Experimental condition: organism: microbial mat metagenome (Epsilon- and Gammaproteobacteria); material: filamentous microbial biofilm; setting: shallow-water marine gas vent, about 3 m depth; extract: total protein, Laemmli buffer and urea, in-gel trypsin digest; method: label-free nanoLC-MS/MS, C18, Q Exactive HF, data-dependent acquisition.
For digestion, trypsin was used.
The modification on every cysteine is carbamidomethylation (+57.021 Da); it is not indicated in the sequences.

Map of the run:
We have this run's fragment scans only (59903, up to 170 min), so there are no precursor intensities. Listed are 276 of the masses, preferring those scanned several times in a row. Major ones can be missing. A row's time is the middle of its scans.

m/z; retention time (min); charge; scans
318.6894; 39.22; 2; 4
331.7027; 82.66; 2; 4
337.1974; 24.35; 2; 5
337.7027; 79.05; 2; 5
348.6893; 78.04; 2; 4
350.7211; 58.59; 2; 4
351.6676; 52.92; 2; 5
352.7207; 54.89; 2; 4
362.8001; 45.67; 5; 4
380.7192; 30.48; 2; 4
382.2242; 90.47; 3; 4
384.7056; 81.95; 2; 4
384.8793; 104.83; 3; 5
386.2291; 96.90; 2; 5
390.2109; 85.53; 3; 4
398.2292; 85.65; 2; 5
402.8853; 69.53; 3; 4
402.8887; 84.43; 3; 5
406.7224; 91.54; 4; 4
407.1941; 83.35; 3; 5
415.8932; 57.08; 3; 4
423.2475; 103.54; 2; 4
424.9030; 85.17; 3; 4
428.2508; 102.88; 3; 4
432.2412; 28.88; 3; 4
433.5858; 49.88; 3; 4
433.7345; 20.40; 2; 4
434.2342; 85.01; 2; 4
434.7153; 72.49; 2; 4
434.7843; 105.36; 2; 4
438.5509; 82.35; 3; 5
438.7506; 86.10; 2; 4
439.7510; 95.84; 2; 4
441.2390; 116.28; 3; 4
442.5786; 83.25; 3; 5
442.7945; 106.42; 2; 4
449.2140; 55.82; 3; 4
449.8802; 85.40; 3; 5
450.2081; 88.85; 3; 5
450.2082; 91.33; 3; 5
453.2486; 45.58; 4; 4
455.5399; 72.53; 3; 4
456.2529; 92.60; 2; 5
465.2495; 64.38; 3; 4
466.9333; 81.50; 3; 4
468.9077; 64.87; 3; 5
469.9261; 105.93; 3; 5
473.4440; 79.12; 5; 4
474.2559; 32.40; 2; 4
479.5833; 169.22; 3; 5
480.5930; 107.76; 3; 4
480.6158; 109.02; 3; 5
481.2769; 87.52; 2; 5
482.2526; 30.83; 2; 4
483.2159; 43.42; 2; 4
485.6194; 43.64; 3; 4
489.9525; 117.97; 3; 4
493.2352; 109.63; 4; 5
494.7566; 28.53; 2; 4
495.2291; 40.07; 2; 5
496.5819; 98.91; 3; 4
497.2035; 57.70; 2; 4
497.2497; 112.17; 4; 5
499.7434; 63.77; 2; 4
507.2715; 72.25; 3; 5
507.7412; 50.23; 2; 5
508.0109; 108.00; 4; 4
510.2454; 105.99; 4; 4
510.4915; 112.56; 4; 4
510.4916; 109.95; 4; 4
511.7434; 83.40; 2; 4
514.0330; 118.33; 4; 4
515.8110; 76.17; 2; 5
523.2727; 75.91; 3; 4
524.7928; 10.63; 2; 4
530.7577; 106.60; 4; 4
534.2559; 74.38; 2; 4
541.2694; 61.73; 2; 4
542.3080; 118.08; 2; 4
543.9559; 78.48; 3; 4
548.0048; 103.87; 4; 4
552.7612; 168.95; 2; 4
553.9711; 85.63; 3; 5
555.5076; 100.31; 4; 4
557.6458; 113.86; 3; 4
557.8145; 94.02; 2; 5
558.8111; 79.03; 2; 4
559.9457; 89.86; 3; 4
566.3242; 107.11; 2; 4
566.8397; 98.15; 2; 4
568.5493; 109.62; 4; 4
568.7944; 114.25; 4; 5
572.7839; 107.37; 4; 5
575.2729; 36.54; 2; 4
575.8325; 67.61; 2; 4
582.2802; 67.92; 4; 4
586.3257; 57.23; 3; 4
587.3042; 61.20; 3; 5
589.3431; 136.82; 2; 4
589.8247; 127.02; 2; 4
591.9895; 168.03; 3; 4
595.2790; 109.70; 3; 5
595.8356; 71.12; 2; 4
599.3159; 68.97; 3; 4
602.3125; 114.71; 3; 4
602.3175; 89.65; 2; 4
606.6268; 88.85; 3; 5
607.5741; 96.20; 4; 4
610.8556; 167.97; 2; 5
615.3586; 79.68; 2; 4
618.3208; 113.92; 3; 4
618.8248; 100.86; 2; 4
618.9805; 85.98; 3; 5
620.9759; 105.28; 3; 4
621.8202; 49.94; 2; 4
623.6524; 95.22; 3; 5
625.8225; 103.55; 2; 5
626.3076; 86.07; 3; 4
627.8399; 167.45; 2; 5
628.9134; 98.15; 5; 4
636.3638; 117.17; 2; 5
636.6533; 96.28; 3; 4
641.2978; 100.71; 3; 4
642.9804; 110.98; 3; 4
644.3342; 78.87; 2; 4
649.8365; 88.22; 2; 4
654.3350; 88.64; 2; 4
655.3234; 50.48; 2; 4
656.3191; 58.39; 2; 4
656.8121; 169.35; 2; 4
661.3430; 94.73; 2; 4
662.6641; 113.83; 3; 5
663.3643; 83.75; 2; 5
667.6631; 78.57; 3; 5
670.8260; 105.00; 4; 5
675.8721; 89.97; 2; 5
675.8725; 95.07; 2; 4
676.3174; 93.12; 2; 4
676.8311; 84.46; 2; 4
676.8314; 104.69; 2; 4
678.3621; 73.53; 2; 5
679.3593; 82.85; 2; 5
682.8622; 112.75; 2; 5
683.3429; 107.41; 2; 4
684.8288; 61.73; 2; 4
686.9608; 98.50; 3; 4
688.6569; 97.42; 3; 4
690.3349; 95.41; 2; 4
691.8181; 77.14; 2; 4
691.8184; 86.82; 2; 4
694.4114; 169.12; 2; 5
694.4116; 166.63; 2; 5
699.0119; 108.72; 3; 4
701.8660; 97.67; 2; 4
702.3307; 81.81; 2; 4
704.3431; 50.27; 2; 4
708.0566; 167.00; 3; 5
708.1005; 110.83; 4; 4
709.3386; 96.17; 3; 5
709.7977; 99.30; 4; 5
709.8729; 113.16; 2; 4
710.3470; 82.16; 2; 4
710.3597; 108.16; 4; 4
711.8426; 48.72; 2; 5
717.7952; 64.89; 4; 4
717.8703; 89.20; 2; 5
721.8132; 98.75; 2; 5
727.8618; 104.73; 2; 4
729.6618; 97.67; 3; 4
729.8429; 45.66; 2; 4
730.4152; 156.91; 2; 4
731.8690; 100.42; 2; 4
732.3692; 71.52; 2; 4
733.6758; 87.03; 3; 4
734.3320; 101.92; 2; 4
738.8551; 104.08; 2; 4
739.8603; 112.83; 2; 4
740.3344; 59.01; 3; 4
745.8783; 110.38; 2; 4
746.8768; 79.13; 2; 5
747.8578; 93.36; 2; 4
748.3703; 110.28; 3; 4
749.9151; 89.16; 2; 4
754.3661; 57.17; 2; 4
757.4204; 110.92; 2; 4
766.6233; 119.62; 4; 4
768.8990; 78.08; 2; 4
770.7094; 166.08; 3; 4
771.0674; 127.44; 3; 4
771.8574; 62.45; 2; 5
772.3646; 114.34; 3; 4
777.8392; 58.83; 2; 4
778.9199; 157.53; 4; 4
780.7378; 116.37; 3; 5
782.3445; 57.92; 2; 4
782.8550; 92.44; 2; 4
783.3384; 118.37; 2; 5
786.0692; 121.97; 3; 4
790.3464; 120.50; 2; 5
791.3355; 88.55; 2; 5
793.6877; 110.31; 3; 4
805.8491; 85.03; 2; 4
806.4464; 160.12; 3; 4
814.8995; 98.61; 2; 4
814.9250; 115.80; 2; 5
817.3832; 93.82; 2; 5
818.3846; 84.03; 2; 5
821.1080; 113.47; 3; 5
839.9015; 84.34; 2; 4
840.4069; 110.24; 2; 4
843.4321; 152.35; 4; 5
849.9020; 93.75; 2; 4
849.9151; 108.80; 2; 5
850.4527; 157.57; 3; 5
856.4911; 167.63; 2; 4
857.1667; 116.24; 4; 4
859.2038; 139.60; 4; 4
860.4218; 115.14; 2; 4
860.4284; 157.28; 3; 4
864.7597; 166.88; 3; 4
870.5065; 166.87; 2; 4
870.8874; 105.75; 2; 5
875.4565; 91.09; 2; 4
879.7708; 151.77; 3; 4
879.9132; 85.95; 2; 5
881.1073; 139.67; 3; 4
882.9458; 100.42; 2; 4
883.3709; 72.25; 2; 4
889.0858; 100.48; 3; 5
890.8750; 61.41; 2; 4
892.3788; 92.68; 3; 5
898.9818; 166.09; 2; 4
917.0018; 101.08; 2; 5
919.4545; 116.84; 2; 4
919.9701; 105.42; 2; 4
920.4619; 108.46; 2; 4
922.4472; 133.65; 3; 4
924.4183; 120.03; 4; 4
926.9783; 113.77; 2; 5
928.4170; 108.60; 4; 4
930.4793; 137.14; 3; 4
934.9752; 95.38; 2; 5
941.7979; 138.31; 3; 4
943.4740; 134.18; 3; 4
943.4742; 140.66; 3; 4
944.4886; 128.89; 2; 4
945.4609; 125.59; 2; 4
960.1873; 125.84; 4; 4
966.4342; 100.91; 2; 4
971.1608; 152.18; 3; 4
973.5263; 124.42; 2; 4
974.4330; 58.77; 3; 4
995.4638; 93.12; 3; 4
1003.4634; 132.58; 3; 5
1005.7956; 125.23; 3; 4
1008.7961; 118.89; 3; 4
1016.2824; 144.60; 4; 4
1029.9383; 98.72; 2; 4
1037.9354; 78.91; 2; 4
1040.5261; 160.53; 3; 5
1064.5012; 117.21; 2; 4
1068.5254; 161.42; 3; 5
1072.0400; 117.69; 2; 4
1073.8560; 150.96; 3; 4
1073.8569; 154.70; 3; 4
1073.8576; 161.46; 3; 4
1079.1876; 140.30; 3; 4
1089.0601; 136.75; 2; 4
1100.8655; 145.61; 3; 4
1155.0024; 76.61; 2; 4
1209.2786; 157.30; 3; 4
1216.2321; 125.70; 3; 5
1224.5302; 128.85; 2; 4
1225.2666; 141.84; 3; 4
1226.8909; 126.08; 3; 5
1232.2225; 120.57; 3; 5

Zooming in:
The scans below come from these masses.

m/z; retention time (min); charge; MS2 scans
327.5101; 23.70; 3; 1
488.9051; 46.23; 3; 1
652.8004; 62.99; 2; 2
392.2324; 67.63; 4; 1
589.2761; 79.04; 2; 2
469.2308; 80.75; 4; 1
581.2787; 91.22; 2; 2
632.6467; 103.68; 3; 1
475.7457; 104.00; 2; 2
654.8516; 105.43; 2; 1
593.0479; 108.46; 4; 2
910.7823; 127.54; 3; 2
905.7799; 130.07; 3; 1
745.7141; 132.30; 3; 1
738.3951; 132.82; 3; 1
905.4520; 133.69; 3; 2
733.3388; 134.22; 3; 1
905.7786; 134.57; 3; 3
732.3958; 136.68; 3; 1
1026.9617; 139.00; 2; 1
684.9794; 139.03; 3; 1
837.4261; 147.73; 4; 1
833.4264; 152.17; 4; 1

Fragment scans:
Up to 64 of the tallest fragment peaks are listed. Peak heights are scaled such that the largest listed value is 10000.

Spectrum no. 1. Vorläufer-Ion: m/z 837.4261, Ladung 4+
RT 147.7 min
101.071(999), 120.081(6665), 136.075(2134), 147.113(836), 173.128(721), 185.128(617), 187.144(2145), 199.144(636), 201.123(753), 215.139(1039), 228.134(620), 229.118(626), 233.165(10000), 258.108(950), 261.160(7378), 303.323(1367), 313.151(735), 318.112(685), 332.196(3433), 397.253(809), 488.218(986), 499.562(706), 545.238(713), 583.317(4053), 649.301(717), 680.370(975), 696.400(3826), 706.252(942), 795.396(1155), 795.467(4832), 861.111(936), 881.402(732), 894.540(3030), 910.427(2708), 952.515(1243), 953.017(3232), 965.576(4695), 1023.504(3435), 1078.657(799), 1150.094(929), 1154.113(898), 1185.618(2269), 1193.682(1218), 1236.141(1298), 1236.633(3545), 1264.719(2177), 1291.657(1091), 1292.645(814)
ID: FLAADMVQTANSGHPGAPM[+15.9949]GLADIAVVLGEHLK, probability 98%
Peak identities:
- y1, 147.113
- y3, 397.253
- y5, 583.317
- y6, 696.400
- y7, 795.467
- y8, 894.540
- y9, 965.576
- y10, 1078.657
- y11, 1193.682
- y12, 1264.719
- y19++, 952.515
- y23++, 1150.094
- y24++, 1185.618
- y25++, 1236.141
- b2, 261.160
- b3, 332.196
- b6, 649.301
- y26-NH3++, 1291.657
- a2, 233.165
- internal LA, 185.128
- internal VV, 199.144
- internal DI-CO, 201.123
- internal VQ, 228.134
- internal DI, 229.118
- internal AAD, 258.108
- internal ADM, 318.112
- immonium Q, 101.071
- immonium F, 120.081
- y25++ isotope, 1236.633

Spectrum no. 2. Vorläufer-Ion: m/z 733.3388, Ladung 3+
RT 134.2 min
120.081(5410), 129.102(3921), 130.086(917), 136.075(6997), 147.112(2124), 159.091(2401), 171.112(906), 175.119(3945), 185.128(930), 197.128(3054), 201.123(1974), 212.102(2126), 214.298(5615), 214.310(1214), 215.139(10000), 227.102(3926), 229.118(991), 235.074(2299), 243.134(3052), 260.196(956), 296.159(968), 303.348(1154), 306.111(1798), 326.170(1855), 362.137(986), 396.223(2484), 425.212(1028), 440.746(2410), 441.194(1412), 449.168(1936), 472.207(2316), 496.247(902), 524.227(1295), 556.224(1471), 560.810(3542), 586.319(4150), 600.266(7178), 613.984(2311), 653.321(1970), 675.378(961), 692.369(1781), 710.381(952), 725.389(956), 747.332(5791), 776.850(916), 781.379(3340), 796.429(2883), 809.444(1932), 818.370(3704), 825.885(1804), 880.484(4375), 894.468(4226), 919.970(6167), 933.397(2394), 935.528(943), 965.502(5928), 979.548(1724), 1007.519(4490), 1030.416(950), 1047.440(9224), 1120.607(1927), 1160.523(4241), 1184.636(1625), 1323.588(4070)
ID: ELASM[+15.9949]VDIYINDAFGACHR, probability 99%
Peak identities:
- y1, 175.119
- y3, 472.207
- y5, 600.266
- y6, 747.332
- y7, 818.370
- y8, 933.397
- y9, 1047.440
- y9++, 524.227
- y10, 1160.523
- y11, 1323.588
- y14++, 825.885
- b2, 243.134
- y9-NH3, 1030.416
- b3-H2O, 296.159
- a2, 215.139
- internal LA, 185.128
- internal DI-CO, 201.123
- internal DI, 229.118
- internal SM[+15.9949], 235.074
- internal ASM[+15.9949], 306.111
- internal M[+15.9949]VD, 362.137
- internal SM[+15.9949]VD, 449.168
- immonium F, 120.081
- immonium Y, 136.075

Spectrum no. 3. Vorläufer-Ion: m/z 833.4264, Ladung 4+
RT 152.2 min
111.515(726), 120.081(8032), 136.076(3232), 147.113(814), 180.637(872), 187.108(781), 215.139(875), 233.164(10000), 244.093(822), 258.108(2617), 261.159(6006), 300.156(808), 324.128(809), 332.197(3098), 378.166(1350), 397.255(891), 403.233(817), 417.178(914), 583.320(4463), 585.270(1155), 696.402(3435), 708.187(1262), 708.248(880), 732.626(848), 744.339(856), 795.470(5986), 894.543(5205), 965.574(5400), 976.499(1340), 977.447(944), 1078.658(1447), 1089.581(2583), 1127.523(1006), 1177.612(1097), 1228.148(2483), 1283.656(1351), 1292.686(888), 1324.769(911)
Relative to scan 1, this peptide measures about 16.00 Da lighter. Shared peaks include scan 1's y1, y3, y5, y6, y7, y8, y9 and y10. Moved by the same mass, divided by the ion's charge: that scan's y24++ to 1177.612, y25++ to 1228.148.
ID: FLAADMVQTANSGHPGAPMGLADIAVVLGEHLK, probability 90%
Peak identities:
- y1, 147.113
- y3, 397.255
- y5, 583.320
- y6, 696.402
- y7, 795.470
- y8, 894.543
- y9, 965.574
- y10, 1078.658
- y24++, 1177.612
- y25++, 1228.148
- b2, 261.159
- b3, 332.197
- b4, 403.233
- b20++, 977.447
- y26-NH3++, 1283.656
- a2, 233.164
- internal AAD, 258.108
- internal LAD, 300.156
- internal GEH, 324.128
- internal ADMV, 417.178
- internal PMGLAD, 585.270
- immonium F, 120.081

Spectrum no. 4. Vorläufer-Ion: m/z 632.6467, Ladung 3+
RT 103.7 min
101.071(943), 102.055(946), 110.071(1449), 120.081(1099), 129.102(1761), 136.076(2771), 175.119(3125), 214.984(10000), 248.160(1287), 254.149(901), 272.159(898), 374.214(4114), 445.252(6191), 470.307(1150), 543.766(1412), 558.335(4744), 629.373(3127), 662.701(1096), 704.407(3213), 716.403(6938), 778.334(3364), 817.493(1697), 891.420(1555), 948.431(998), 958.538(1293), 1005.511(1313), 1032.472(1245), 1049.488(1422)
ID: YRAEEELGTMSAIAGAAR, probability 99%
Peak identities:
- y1, 175.119
- y4, 374.214
- y5, 445.252
- y6, 558.335
- y7, 629.373
- y8, 716.403
- y11, 1005.511
- b6, 778.334
- b7, 891.420
- b9, 1049.488
- internal LGT-H2O, 254.149
- internal LGT, 272.159
- immonium E, 102.055
- immonium Y, 136.076

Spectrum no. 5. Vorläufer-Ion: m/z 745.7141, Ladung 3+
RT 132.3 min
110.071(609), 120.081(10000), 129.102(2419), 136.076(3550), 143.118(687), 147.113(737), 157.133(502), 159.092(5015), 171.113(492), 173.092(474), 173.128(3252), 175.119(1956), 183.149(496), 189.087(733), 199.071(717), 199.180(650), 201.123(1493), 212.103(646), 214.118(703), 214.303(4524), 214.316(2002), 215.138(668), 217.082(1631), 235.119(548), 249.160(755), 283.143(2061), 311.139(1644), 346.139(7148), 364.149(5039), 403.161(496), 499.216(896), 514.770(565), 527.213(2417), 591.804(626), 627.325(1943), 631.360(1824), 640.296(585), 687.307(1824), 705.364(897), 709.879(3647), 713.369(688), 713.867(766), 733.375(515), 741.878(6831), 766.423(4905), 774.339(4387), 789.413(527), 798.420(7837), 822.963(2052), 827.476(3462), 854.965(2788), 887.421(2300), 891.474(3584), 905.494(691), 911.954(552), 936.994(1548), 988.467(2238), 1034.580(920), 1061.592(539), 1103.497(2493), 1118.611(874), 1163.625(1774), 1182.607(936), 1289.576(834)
ID: DTFYIIGTAAGPHPYPLM[+15.9949]VR, probability 99%
Peak identities:
- y1, 175.119
- y5, 631.360
- y7, 891.474
- y8++, 514.770
- y10, 1182.607
- y10++, 591.804
- y11++, 627.325
- y13++, 713.369
- y14++, 741.878
- y15++, 798.420
- y16++, 854.965
- b2, 217.082
- b3, 364.149
- b4, 527.213
- b5, 640.296
- y7-CH4SO, 827.476
- y9-CH4SO, 1061.592
- y10-CH4SO, 1118.611
- y14-CH4SO++, 709.879
- y15-CH4SO++, 766.423
- y15-H2O++, 789.413
- y16-CH4SO++, 822.963
- b2-H2O, 199.071
- b3-H2O, 346.139
- a2, 189.087
- a4, 499.216
- internal IG-CO, 143.118
- internal IG, 171.113
- internal TA, 173.092
- internal PH, 235.119
- internal FY-CO, 283.143
- internal FY, 311.139
- immonium H, 110.071
- immonium F, 120.081
- immonium Y, 136.076
- y13++ isotope, 713.867

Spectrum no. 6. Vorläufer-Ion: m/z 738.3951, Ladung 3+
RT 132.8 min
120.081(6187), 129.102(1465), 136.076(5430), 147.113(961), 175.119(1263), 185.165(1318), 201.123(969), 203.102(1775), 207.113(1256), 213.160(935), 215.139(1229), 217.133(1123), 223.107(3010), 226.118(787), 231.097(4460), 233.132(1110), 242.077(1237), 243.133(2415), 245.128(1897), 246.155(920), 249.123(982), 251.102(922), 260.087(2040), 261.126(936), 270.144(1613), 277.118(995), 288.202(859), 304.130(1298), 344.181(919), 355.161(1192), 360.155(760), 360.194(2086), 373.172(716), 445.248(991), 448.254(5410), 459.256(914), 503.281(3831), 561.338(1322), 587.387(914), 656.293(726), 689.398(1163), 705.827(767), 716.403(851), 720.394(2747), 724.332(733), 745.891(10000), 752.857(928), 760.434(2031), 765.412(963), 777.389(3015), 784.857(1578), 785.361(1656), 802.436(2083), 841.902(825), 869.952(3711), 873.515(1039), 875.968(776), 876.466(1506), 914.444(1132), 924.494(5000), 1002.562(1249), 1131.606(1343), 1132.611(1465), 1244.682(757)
ID: VLM[+15.9949]IPSDPNDDKNIILELR with an M+2 precursor, probability 65% or other, probability 35%
Peak identities:
- y1, 175.119
- y2, 288.202
- y12++, 720.394
- y15++, 869.952
- b2, 213.160
- b3, 360.194
- a2, 185.165

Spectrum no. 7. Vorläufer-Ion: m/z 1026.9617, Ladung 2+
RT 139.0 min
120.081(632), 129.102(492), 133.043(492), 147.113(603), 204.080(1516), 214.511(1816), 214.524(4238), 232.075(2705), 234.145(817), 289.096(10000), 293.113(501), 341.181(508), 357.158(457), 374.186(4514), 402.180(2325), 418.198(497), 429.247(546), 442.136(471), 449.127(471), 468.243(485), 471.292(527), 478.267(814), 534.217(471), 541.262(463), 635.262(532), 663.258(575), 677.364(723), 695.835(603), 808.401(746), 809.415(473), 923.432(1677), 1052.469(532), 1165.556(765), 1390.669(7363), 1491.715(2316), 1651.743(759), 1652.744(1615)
ID: CAGICTPQLEDMAQMLSK, probability 99%
Peak identities:
- y1, 147.113
- y2, 234.145
- y4, 478.267
- y6, 677.364
- y7, 808.401
- y8, 923.432
- y9, 1052.469
- y10, 1165.556
- y12, 1390.669
- y12++, 695.835
- y13, 1491.715
- y14, 1651.743
- b2, 232.075
- b3, 289.096
- b4, 402.180
- b6, 663.258
- y1-H2O, 129.102
- a1, 133.043
- a2, 204.080
- a4, 374.186
- a6, 635.262
- internal PQLE, 468.243

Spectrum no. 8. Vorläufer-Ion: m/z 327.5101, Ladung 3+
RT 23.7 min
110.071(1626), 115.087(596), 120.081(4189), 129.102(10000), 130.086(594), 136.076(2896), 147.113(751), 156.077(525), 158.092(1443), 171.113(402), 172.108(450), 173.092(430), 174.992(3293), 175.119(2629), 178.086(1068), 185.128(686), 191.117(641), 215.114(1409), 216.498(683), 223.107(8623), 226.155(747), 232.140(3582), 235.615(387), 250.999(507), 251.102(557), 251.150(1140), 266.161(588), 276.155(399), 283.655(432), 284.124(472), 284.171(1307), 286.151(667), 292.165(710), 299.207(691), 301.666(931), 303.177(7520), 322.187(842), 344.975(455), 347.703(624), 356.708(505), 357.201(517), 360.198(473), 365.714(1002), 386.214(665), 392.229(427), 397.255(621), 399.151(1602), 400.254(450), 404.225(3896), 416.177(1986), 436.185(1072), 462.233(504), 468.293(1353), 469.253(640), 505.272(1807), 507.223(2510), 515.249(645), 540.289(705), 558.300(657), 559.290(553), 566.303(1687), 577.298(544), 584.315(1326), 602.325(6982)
ID: SYKPTTAGR, probability 99%
Peak identities:
- y1, 175.119
- y2, 232.140
- y3, 303.177
- y4, 404.225
- y5, 505.272
- y6, 602.325
- y6++, 301.666
- y7++, 365.714
- b2, 251.102
- b5, 577.298
- y1-NH3, 158.092
- y2-NH3, 215.114
- y3-NH3, 286.151
- y4-H2O, 386.214
- y6-H2O, 584.315
- y7-H2O++, 356.708
- y7-NH3++, 357.201
- b5-H2O, 559.290
- a2, 223.107
- internal TA, 173.092
- internal KP, 226.155
- internal YK, 292.165
- immonium Y, 136.076

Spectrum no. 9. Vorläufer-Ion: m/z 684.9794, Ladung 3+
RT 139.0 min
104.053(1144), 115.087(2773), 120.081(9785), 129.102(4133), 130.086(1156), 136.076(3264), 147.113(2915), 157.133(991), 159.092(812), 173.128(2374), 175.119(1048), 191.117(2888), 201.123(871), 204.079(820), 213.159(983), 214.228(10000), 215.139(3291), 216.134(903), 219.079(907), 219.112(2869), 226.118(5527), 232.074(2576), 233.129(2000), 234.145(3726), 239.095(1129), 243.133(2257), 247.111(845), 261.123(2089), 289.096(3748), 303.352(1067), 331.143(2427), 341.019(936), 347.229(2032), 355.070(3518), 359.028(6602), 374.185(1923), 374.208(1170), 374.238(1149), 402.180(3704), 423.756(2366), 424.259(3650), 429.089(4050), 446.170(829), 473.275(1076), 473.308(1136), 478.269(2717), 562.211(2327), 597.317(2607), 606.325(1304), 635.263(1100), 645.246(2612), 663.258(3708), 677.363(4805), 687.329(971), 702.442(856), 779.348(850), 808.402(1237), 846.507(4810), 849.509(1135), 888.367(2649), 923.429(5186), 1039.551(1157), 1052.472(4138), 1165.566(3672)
The same neutral mass as scan 7, in a different charge state and at about the same time. The peaks in common include scan 7's y1, y2, y4, y6, y7, y8, y9 and y10.
ID: CAGICTPQLEDMAQMLSK, probability 99%
Peak identities:
- y1, 147.113
- y2, 234.145
- y3, 347.229
- y4, 478.269
- y5, 606.325
- y6, 677.363
- y7, 808.402
- y8, 923.429
- y9, 1052.472
- y10, 1165.566
- b2, 232.074
- b3, 289.096
- b4, 402.180
- b5, 562.211
- b6, 663.258
- b8, 888.367
- y1-H2O, 129.102
- y1-NH3, 130.086
- y2-H2O, 216.134
- y12-NH3++, 687.329
- b6-H2O, 645.246
- a2, 204.079
- a4, 374.185
- a6, 635.263
- internal GIC, 331.143
- internal DMAQ, 446.170
- immonium M, 104.053

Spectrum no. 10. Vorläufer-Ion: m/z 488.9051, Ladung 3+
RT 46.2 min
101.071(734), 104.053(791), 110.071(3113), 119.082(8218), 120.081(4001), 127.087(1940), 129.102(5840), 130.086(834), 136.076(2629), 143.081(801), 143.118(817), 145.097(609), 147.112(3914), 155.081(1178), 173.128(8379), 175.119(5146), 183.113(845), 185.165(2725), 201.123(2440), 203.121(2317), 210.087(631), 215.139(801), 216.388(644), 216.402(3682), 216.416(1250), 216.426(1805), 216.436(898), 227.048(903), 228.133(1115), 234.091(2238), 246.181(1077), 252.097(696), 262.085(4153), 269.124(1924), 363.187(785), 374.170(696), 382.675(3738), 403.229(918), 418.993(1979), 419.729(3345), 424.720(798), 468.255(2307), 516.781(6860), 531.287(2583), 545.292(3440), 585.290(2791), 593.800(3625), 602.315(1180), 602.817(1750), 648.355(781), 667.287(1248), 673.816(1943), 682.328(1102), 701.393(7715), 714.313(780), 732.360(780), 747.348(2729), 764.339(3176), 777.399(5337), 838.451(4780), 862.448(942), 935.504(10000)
ID: TCNGPPHGIQVER, probability 99%
Peak identities:
- y1, 175.119
- y3, 403.229
- y4, 531.287
- y6, 701.393
- y7, 838.451
- y7++, 419.729
- y8, 935.504
- y8++, 468.255
- y9++, 516.781
- y10++, 545.292
- y11++, 602.315
- y12++, 682.328
- b2, 262.085
- y11-NH3++, 593.800
- y12-NH3++, 673.816
- a2, 234.091
- internal GP-CO, 127.087
- internal GP, 155.081
- internal QV, 228.133
- internal NGP, 269.124
- immonium Q, 101.071
- immonium H, 110.071
- y11++ isotope, 602.817

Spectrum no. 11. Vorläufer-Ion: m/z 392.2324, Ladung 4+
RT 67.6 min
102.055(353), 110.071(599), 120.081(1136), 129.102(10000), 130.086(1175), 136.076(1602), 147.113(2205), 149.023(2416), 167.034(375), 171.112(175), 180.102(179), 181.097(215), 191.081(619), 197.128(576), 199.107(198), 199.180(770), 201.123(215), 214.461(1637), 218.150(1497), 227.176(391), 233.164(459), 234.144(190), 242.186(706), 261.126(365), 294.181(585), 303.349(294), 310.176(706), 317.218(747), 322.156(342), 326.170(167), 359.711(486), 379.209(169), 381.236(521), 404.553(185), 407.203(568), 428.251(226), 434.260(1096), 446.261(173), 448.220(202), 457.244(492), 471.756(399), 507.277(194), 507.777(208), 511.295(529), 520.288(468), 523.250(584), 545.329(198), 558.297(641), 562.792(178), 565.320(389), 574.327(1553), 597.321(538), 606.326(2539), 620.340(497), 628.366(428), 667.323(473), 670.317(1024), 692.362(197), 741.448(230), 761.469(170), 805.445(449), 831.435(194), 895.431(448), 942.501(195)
ID: ILKPTAHIM[+15.9949]VEVAK, probability 99%
Peak identities:
- y1, 147.113
- y2, 218.150
- y3, 317.218
- y4, 446.261
- y5, 545.329
- y6, 692.362
- y7, 805.445
- y8, 942.501
- y8++, 471.756
- y9++, 507.277
- y11++, 606.326
- y11+++, 404.553
- b2, 227.176
- b7, 761.469
- b7++, 381.236
- b9++, 511.295
- y1-H2O, 129.102
- y1-NH3, 130.086
- y2-NH3, 201.123
- y4-H2O, 428.251
- y6-CH4SO, 628.366
- y7-CH4SO, 741.448
- y11-CH4SO++, 574.327
- y11-H2O++, 597.321
- a2, 199.180
- internal PTAH, 407.203
- internal PTAHI, 520.288
- internal PTAHIM[+15.9949], 667.323
- immonium E, 102.055
- immonium H, 110.071
- y9++ isotope, 507.777

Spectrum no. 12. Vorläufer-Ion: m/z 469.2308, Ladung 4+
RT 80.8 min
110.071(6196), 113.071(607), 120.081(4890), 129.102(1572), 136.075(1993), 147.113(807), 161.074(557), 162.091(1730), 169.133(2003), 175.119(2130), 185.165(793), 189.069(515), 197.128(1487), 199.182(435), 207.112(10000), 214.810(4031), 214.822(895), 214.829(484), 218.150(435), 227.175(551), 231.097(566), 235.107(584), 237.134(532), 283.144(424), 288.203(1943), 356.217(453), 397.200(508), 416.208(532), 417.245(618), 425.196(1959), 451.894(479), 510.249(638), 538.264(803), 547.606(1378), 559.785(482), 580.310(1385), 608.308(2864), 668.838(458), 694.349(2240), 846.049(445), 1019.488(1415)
ID: SFGMVHPVSTHNYELR, probability 99%
Peak identities:
- y1, 175.119
- y2, 288.203
- y3, 417.245
- y4, 580.310
- y5, 694.349
- y6++, 416.208
- y8, 1019.488
- y8++, 510.249
- y9++, 559.785
- y10++, 608.308
- b2, 235.107
- a2, 207.112
- internal GM-CO, 161.074
- internal PV-CO, 169.133
- internal GM, 189.069
- internal PV, 197.128
- internal VH, 237.134
- internal GMVH, 425.196
- immonium H, 110.071
- immonium F, 120.081
- immonium Y, 136.075

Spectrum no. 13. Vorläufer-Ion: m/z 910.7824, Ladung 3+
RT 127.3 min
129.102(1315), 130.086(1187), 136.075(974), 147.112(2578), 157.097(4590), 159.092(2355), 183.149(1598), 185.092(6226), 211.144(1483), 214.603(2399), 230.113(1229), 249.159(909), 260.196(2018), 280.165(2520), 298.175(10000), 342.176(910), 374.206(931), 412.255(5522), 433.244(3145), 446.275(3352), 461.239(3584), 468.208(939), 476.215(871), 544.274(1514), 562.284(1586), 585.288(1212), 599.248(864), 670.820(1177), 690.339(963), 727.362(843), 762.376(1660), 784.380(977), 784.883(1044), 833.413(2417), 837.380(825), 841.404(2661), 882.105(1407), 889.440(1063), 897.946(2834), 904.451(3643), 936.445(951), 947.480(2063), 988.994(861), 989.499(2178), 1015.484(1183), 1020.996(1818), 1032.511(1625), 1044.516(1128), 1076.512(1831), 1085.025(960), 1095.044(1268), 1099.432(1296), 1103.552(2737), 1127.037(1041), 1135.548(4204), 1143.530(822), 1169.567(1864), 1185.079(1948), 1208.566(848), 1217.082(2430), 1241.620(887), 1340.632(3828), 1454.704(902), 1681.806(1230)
ID: SPLYTQM[+15.9949]VLNNVGQYAATPGSDFLK, probability 99%
Peak identities:
- y1, 147.112
- y2, 260.196
- y11, 1169.567
- y11++, 585.288
- y14++, 727.362
- y15++, 784.380
- y16, 1681.806
- y16++, 841.404
- y17++, 897.946
- y18++, 947.480
- y19++, 1020.996
- y20++, 1085.025
- y21++, 1135.548
- y22++, 1217.082
- b2, 185.092
- b3, 298.175
- b4, 461.239
- b5, 562.284
- b6, 690.339
- b7, 837.380
- b8, 936.445
- y1-H2O, 129.102
- y1-NH3, 130.086
- y10-NH3, 989.499
- y17-NH3++, 889.440
- y19-CH4SO++, 988.994
- y20-NH3++, 1076.512
- y21-CH4SO++, 1103.552
- y21-NH3++, 1127.037
- y22-CH4SO++, 1185.079
- y22-NH3++, 1208.566
- b3-H2O, 280.165
- b5-H2O, 544.274
- b9-NH3, 1032.511
- a2, 157.097
- a4, 433.244
- internal PL-CO, 183.149
- internal PL, 211.144
- internal TQ, 230.113
- internal LNN, 342.176
- internal PLY, 374.206
- internal TQM[+15.9949]V, 476.215
- immonium Y, 136.075
- y15++ isotope, 784.883

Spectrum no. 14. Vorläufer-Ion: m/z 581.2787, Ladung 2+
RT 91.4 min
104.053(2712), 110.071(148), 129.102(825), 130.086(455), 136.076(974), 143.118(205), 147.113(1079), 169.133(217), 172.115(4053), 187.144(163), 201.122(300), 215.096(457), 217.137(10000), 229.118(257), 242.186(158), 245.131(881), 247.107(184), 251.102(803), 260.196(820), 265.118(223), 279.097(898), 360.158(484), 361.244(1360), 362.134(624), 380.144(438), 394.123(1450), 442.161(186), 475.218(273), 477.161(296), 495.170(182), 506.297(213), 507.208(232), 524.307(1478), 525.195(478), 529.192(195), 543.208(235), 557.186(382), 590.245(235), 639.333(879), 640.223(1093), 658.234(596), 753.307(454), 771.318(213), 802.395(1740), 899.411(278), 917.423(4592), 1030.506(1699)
ID: MLDYDYTIK, probability 99%
Peak identities:
- y1, 147.113
- y2, 260.196
- y3, 361.244
- y4, 524.307
- y5, 639.333
- y6, 802.395
- y7, 917.423
- y8, 1030.506
- b2, 245.131
- b3, 360.158
- y1-H2O, 129.102
- y1-NH3, 130.086
- y2-H2O, 242.186
- y4-H2O, 506.297
- y7-H2O, 899.411
- a2, 217.137
- internal LD-CO, 201.122
- internal LD, 229.118
- internal YT-H2O, 247.107
- internal DY-CO, 251.102
- internal YT, 265.118
- internal DY, 279.097
- internal DYT-H2O, 362.134
- internal DYT, 380.144
- internal DYD, 394.123
- internal YDY, 442.161
- internal LDYD, 507.208
- internal YDYT, 543.208
- internal DYDY, 557.186
- immonium M, 104.053
- immonium Y, 136.076

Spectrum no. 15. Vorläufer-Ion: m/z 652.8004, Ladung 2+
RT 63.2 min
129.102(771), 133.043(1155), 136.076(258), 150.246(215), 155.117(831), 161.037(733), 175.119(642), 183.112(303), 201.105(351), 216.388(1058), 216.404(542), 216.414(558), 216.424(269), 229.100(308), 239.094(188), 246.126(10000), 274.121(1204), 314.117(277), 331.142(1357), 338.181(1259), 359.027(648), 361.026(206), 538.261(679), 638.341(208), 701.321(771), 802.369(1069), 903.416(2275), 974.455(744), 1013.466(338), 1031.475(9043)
ID: CIGATTYAEYR, probability 99%
Peak identities:
- y1, 175.119
- y2, 338.181
- y4, 538.261
- y5, 701.321
- y6, 802.369
- y7, 903.416
- y8, 974.455
- y9, 1031.475
- b2, 274.121
- b3, 331.142
- y9-H2O, 1013.466
- a1, 133.043
- a2, 246.126
- immonium Y, 136.076

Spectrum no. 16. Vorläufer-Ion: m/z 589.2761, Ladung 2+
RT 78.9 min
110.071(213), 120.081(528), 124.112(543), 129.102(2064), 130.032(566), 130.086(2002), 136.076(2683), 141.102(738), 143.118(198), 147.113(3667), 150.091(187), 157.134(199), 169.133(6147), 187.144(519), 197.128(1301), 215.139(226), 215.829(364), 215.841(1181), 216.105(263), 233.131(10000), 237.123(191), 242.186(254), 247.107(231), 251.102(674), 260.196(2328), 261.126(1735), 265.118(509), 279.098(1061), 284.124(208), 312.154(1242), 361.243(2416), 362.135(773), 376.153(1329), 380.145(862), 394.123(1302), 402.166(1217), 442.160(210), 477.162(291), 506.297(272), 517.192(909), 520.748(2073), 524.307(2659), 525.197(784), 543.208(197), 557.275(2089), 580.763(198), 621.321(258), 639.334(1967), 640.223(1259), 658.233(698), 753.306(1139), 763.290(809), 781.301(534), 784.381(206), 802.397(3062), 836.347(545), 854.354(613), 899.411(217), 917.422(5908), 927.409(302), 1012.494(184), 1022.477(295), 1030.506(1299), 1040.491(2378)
Compared with scan 14, the neutral mass is about 15.99 Da heavier. Shared peaks include scan 14's y1, y2, y3, y4, y5, y6, y7 and y8. Shifted by that mass: that scan's b2 to 261.126, b3 to 376.153.
ID: M[+15.9949]LDYDYTIK, probability 99%
Peak identities:
- y1, 147.113
- y2, 260.196
- y3, 361.243
- y4, 524.307
- y5, 639.334
- y6, 802.397
- y7, 917.422
- y8, 1030.506
- b2, 261.126
- b3, 376.153
- y1-H2O, 129.102
- y1-NH3, 130.086
- y2-H2O, 242.186
- y4-H2O, 506.297
- y5-H2O, 621.321
- y6-H2O, 784.381
- y7-H2O, 899.411
- y8-H2O, 1012.494
- b2-CH4SO, 197.128
- b3-CH4SO, 312.154
- b6-CH4SO, 753.306
- b7-CH4SO, 854.354
- a2, 233.131
- p-CH4SO++, 557.275
- p-NH3++, 580.763
- internal TI-CO, 187.144
- internal TI, 215.139
- internal YT-CO, 237.123
- internal YT-H2O, 247.107
- internal DY-CO, 251.102
- internal YT, 265.118
- internal DY, 279.098
- internal DYT-H2O, 362.135
- internal DYT, 380.145
- internal DYD, 394.123
- internal YDY, 442.160
- internal YDYT, 543.208
- immonium Y, 136.076

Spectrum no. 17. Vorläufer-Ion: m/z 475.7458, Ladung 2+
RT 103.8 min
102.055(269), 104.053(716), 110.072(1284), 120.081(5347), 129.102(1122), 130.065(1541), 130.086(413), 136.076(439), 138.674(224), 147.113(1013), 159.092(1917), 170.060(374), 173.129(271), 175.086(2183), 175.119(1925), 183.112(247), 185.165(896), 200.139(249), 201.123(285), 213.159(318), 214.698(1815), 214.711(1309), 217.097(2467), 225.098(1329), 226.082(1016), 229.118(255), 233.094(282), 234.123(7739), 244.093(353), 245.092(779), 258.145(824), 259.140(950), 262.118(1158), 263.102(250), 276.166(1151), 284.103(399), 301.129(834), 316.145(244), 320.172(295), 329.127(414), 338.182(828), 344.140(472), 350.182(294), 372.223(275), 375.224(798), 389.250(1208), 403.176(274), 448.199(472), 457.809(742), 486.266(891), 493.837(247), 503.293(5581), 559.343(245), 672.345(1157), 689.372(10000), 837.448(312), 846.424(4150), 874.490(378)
ID: NFWNITR, probability 98%
Peak identities:
- y1, 175.119
- y2, 276.166
- y3, 389.250
- y4, 503.293
- y5, 689.372
- b2, 262.118
- b3, 448.199
- y2-NH3, 259.140
- y3-NH3, 372.223
- y4-NH3, 486.266
- y5-NH3, 672.345
- b2-NH3, 245.092
- a2, 234.123
- internal WN, 301.129
- immonium F, 120.081
- immonium W, 159.092

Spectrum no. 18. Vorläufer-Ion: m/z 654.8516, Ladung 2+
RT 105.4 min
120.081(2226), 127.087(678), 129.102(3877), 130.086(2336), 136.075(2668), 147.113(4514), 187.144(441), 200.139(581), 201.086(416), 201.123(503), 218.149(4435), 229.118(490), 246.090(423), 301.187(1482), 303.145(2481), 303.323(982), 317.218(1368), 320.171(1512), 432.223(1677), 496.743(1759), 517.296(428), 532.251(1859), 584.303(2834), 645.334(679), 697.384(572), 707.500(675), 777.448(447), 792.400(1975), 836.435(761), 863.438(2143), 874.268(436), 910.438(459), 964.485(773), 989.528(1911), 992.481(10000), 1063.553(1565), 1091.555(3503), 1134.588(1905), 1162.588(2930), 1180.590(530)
ID: YRPDLFAEVAK, probability 99%
Peak identities:
- y1, 147.113
- y2, 218.149
- y3, 317.218
- y5, 517.296
- y7, 777.448
- y9, 989.528
- b2, 320.171
- b4, 532.251
- b5, 645.334
- b6, 792.400
- b7, 863.438
- b7++, 432.223
- b8, 992.481
- b8++, 496.743
- b9, 1091.555
- b10, 1162.588
- y1-H2O, 129.102
- y1-NH3, 130.086
- y2-H2O, 200.139
- y2-NH3, 201.123
- b2-NH3, 303.145
- a8, 964.485
- a9, 1063.553
- a10, 1134.588
- internal AE, 201.086
- internal DL, 229.118
- immonium F, 120.081
- immonium Y, 136.075

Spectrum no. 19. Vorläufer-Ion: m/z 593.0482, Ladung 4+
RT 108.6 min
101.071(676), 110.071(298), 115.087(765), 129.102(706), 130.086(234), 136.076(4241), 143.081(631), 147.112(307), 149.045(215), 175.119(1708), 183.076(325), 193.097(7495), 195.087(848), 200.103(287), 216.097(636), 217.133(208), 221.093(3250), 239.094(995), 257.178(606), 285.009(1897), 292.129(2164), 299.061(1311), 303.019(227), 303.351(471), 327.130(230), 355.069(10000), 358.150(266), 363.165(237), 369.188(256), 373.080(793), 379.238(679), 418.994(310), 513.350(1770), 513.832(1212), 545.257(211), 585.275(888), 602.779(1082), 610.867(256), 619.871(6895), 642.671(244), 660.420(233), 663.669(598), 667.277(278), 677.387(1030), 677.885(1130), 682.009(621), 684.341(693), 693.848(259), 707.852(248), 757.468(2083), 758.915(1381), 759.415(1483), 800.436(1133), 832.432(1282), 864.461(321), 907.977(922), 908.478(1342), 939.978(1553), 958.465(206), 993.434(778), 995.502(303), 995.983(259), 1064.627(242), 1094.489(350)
ID: GYGTQSQMYDPDRIPFPLKR, probability 90%
Peak identities:
- y1, 175.119
- y4, 513.350
- y4++, 257.178
- y5, 660.420
- y6, 757.468
- y6++, 379.238
- y8++, 513.832
- y10++, 619.871
- y11++, 677.387
- y12++, 758.915
- b2, 221.093
- y10-H2O++, 610.867
- a2, 193.097
- internal QS, 216.097
- internal PDR, 369.188
- immonium Q, 101.071
- immonium Y, 136.076
- y11++ isotope, 677.885
- y12++ isotope, 759.415

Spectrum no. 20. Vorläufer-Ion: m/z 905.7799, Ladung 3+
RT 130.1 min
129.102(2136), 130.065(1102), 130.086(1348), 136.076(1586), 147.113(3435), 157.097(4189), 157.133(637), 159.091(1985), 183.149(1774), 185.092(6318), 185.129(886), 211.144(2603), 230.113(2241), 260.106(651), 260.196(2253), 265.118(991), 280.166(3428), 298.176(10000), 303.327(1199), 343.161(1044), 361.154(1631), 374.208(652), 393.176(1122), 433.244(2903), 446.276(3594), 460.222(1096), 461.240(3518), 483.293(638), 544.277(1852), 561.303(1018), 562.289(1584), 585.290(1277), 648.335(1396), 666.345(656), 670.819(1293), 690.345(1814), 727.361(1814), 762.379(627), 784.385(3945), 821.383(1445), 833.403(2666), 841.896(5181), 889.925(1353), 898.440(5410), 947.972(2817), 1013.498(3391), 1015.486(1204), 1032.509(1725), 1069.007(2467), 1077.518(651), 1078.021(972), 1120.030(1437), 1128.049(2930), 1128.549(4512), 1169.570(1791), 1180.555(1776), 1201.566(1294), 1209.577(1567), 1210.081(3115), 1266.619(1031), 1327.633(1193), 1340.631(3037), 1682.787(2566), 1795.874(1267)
Against scan 13, the neutral mass is about 15.01 Da lighter. The peaks in common include that scan's b4, b5, b6, y1, y2, y11, y11++ and y14++. Moved by the same mass, divided by the ion's charge: scan 13's y19++ to 1013.498, y20++ to 1077.518, y21++ to 1128.049, y22++ to 1209.577.
ID: SPLYTQMVLNN[+0.9840]VGQYAATPGSDFLK, probability 50% or SPLYTQMVLN[+0.9840]NVGQYAATPGSDFLK, probability 35% or SPLYTQMVLNNVGQ[+0.9840]YAATPGSDFLK, probability 5%
Peak identities for the first candidate:
- y1, 147.113
- y2, 260.196
- y6, 666.345
- y11, 1169.570
- y11++, 585.290
- y14++, 727.361
- y16, 1682.787
- y16++, 841.896
- y17, 1795.874
- y17++, 898.440
- y18++, 947.972
- y19++, 1013.498
- y20++, 1077.518
- y21++, 1128.049
- y22++, 1209.577
- b2, 185.092
- b3, 298.176
- b4, 461.240
- b5, 562.289
- b6, 690.345
- b7, 821.383
- y1-H2O, 129.102
- y1-NH3, 130.086
- y6-H2O, 648.335
- y16-NH3++, 833.403
- y17-NH3++, 889.925
- y20-NH3++, 1069.007
- b3-H2O, 280.166
- b5-H2O, 544.277
- a2, 157.097
- a4, 433.244
- internal PL-CO, 183.149
- internal PL, 211.144
- internal TQ, 230.113
- internal QM, 260.106
- internal YT, 265.118
- internal LNN[+0.9840], 343.161
- internal TQM, 361.154
- internal PLY, 374.208
- internal YTQ, 393.176
- internal TQMV, 460.222
- immonium Y, 136.076
- y20++ isotope, 1078.021
- y21++ isotope, 1128.549
- y22++ isotope, 1210.081

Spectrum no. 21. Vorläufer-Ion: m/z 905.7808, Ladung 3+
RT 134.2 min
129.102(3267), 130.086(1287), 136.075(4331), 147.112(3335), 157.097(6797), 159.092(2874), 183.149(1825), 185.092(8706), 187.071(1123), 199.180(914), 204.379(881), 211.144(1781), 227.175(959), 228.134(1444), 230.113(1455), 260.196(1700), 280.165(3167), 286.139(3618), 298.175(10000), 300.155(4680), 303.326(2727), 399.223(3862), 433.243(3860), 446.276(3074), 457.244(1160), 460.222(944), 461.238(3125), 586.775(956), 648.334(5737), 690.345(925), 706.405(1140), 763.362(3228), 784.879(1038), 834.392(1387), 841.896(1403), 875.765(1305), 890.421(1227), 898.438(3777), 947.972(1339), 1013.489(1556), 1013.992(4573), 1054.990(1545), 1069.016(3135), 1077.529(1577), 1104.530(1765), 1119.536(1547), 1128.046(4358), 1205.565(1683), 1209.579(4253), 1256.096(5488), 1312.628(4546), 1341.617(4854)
ID: SPLYTQMVLNN[+0.9840]VGQYAATPGSDFLK, probability 50% or SPLYTQMVLN[+0.9840]NVGQYAATPGSDFLK, probability 20% or SPLYTQMVLNNVGQ[+0.9840]YAATPGSDFLK, probability 15% or other, probability 15%
Peak identities for the first candidate:
- y1, 147.112
- y2, 260.196
- y15++, 784.879
- y16++, 841.896
- y17++, 898.438
- y18++, 947.972
- y19++, 1013.489
- y20++, 1077.529
- y21++, 1128.046
- y22++, 1209.579
- b2, 185.092
- b3, 298.175
- b4, 461.238
- b6, 690.345
- y1-H2O, 129.102
- y1-NH3, 130.086
- y6-H2O, 648.334
- y20-NH3++, 1069.016
- y21-NH3++, 1119.536
- b3-H2O, 280.165
- a2, 157.097
- a4, 433.243
- internal PL-CO, 183.149
- internal PL, 211.144
- internal LN, 228.134
- internal TQ, 230.113
- internal TQMV, 460.222
- immonium Y, 136.075

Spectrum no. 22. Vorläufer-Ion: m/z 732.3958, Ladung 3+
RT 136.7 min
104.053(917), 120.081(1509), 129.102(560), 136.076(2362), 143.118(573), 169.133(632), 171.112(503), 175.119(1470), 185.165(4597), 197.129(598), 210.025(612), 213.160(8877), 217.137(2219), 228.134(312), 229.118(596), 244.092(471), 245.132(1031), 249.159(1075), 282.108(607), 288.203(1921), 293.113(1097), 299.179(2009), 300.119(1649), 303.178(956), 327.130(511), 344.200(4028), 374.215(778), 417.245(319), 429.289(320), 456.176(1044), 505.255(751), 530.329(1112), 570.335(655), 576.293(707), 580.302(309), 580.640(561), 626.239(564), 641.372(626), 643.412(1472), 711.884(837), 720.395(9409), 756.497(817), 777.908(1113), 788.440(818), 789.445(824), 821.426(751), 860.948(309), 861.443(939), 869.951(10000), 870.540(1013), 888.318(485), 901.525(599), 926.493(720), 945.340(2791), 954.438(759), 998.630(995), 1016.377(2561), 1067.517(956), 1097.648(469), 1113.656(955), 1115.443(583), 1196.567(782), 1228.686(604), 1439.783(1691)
ID: VLMIPSDPNDDKNIILELR, probability 99%
Peak identities:
- y1, 175.119
- y2, 288.203
- y3, 417.245
- y4, 530.329
- y5, 643.412
- y6, 756.497
- y7, 870.540
- y8, 998.630
- y9, 1113.656
- y10, 1228.686
- y12, 1439.783
- y12++, 720.395
- y13++, 777.908
- y14++, 821.426
- y15++, 869.951
- y16++, 926.493
- b2, 213.160
- b3, 344.200
- b6, 641.372
- y12-NH3++, 711.884
- y15-H2O++, 860.948
- y15-NH3++, 861.443
- a2, 185.165
- internal LM-CO, 217.137
- internal NI, 228.134
- internal LM, 245.132
- internal PSD-H2O, 282.108
- internal PSD, 300.119
- internal DPN, 327.130
- internal PSDPND, 626.239
- immonium M, 104.053

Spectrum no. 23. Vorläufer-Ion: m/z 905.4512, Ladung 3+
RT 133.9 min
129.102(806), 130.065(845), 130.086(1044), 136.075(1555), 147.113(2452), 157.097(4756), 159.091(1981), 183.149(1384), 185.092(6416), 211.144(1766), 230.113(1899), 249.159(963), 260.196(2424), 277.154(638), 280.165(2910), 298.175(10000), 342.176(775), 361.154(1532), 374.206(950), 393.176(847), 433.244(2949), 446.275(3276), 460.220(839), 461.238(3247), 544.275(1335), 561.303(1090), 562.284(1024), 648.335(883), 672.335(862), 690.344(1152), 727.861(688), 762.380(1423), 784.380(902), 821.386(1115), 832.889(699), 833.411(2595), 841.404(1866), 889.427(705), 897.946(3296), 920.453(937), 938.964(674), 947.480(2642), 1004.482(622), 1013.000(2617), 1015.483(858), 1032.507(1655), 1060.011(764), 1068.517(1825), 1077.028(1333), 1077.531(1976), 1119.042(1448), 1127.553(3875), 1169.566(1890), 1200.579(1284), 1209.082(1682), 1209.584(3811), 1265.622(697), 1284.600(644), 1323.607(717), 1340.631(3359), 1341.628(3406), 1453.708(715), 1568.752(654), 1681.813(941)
Relative to scan 13, this peptide measures about 15.99 Da lighter. Recurring here: scan 13's y1, y2, y11, y15++, y16, y16++, y17++ and y18++. Shifted by that mass, divided by the ion's charge: scan 13's b7 to 821.386, b8 to 920.453, y19++ to 1013.000, y20++ to 1077.028, y21++ to 1127.553.
ID: SPLYTQMVLNNVGQYAATPGSDFLK, probability 99%
Peak identities:
- y1, 147.113
- y2, 260.196
- y11, 1169.566
- y14, 1453.708
- y15++, 784.380
- y16, 1681.813
- y16++, 841.404
- y17++, 897.946
- y18++, 947.480
- y19++, 1013.000
- y20++, 1077.028
- y21++, 1127.553
- y22++, 1209.082
- y23++, 1265.622
- b2, 185.092
- b3, 298.175
- b4, 461.238
- b5, 562.284
- b6, 690.344
- b7, 821.386
- b8, 920.453
- y1-H2O, 129.102
- y1-NH3, 130.086
- y6-H2O, 648.335
- y16-NH3++, 832.889
- y17-NH3++, 889.427
- y18-NH3++, 938.964
- y19-NH3++, 1004.482
- y20-NH3++, 1068.517
- y21-NH3++, 1119.042
- y22-NH3++, 1200.579
- b3-H2O, 280.165
- b5-H2O, 544.275
- b6-H2O, 672.335
- a2, 157.097
- a4, 433.244
- internal PL-CO, 183.149
- internal PL, 211.144
- internal TQ, 230.113
- internal LY-CO, 249.159
- internal LY, 277.154
- internal LNN, 342.176
- internal TQM, 361.154
- internal PLY, 374.206
- internal YTQ, 393.176
- internal TQMV, 460.220
- immonium Y, 136.075
- y20++ isotope, 1077.531
- y22++ isotope, 1209.584

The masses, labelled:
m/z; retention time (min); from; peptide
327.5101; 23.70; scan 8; SYKPTTAGR
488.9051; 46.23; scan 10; TCNGPPHGIQVER
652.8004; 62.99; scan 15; CIGATTYAEYR
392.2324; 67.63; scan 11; ILKPTAHIM[+15.9949]VEVAK
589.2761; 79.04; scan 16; M[+15.9949]LDYDYTIK
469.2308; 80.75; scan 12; SFGMVHPVSTHNYELR
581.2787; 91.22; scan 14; MLDYDYTIK
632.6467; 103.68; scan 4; YRAEEELGTMSAIAGAAR
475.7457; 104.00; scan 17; NFWNITR
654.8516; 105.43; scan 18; YRPDLFAEVAK
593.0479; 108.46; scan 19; GYGTQSQMYDPDRIPFPLKR
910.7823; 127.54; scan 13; SPLYTQM[+15.9949]VLNNVGQYAATPGSDFLK
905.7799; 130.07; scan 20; SPLYTQMVLNN[+0.9840]VGQYAATPGSDFLK (site uncertain)
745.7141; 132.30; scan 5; DTFYIIGTAAGPHPYPLM[+15.9949]VR
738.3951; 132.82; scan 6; VLM[+15.9949]IPSDPNDDKNIILELR with an M+2 precursor (uncertain)
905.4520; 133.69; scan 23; SPLYTQMVLNNVGQYAATPGSDFLK
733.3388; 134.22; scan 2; ELASM[+15.9949]VDIYINDAFGACHR
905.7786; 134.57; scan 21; SPLYTQMVLNN[+0.9840]VGQYAATPGSDFLK (only a guess)
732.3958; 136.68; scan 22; VLMIPSDPNDDKNIILELR
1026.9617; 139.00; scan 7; CAGICTPQLEDMAQMLSK
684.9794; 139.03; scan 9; CAGICTPQLEDMAQMLSK
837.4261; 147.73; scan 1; FLAADMVQTANSGHPGAPM[+15.9949]GLADIAVVLGEHLK
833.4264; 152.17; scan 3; FLAADMVQTANSGHPGAPMGLADIAVVLGEHLK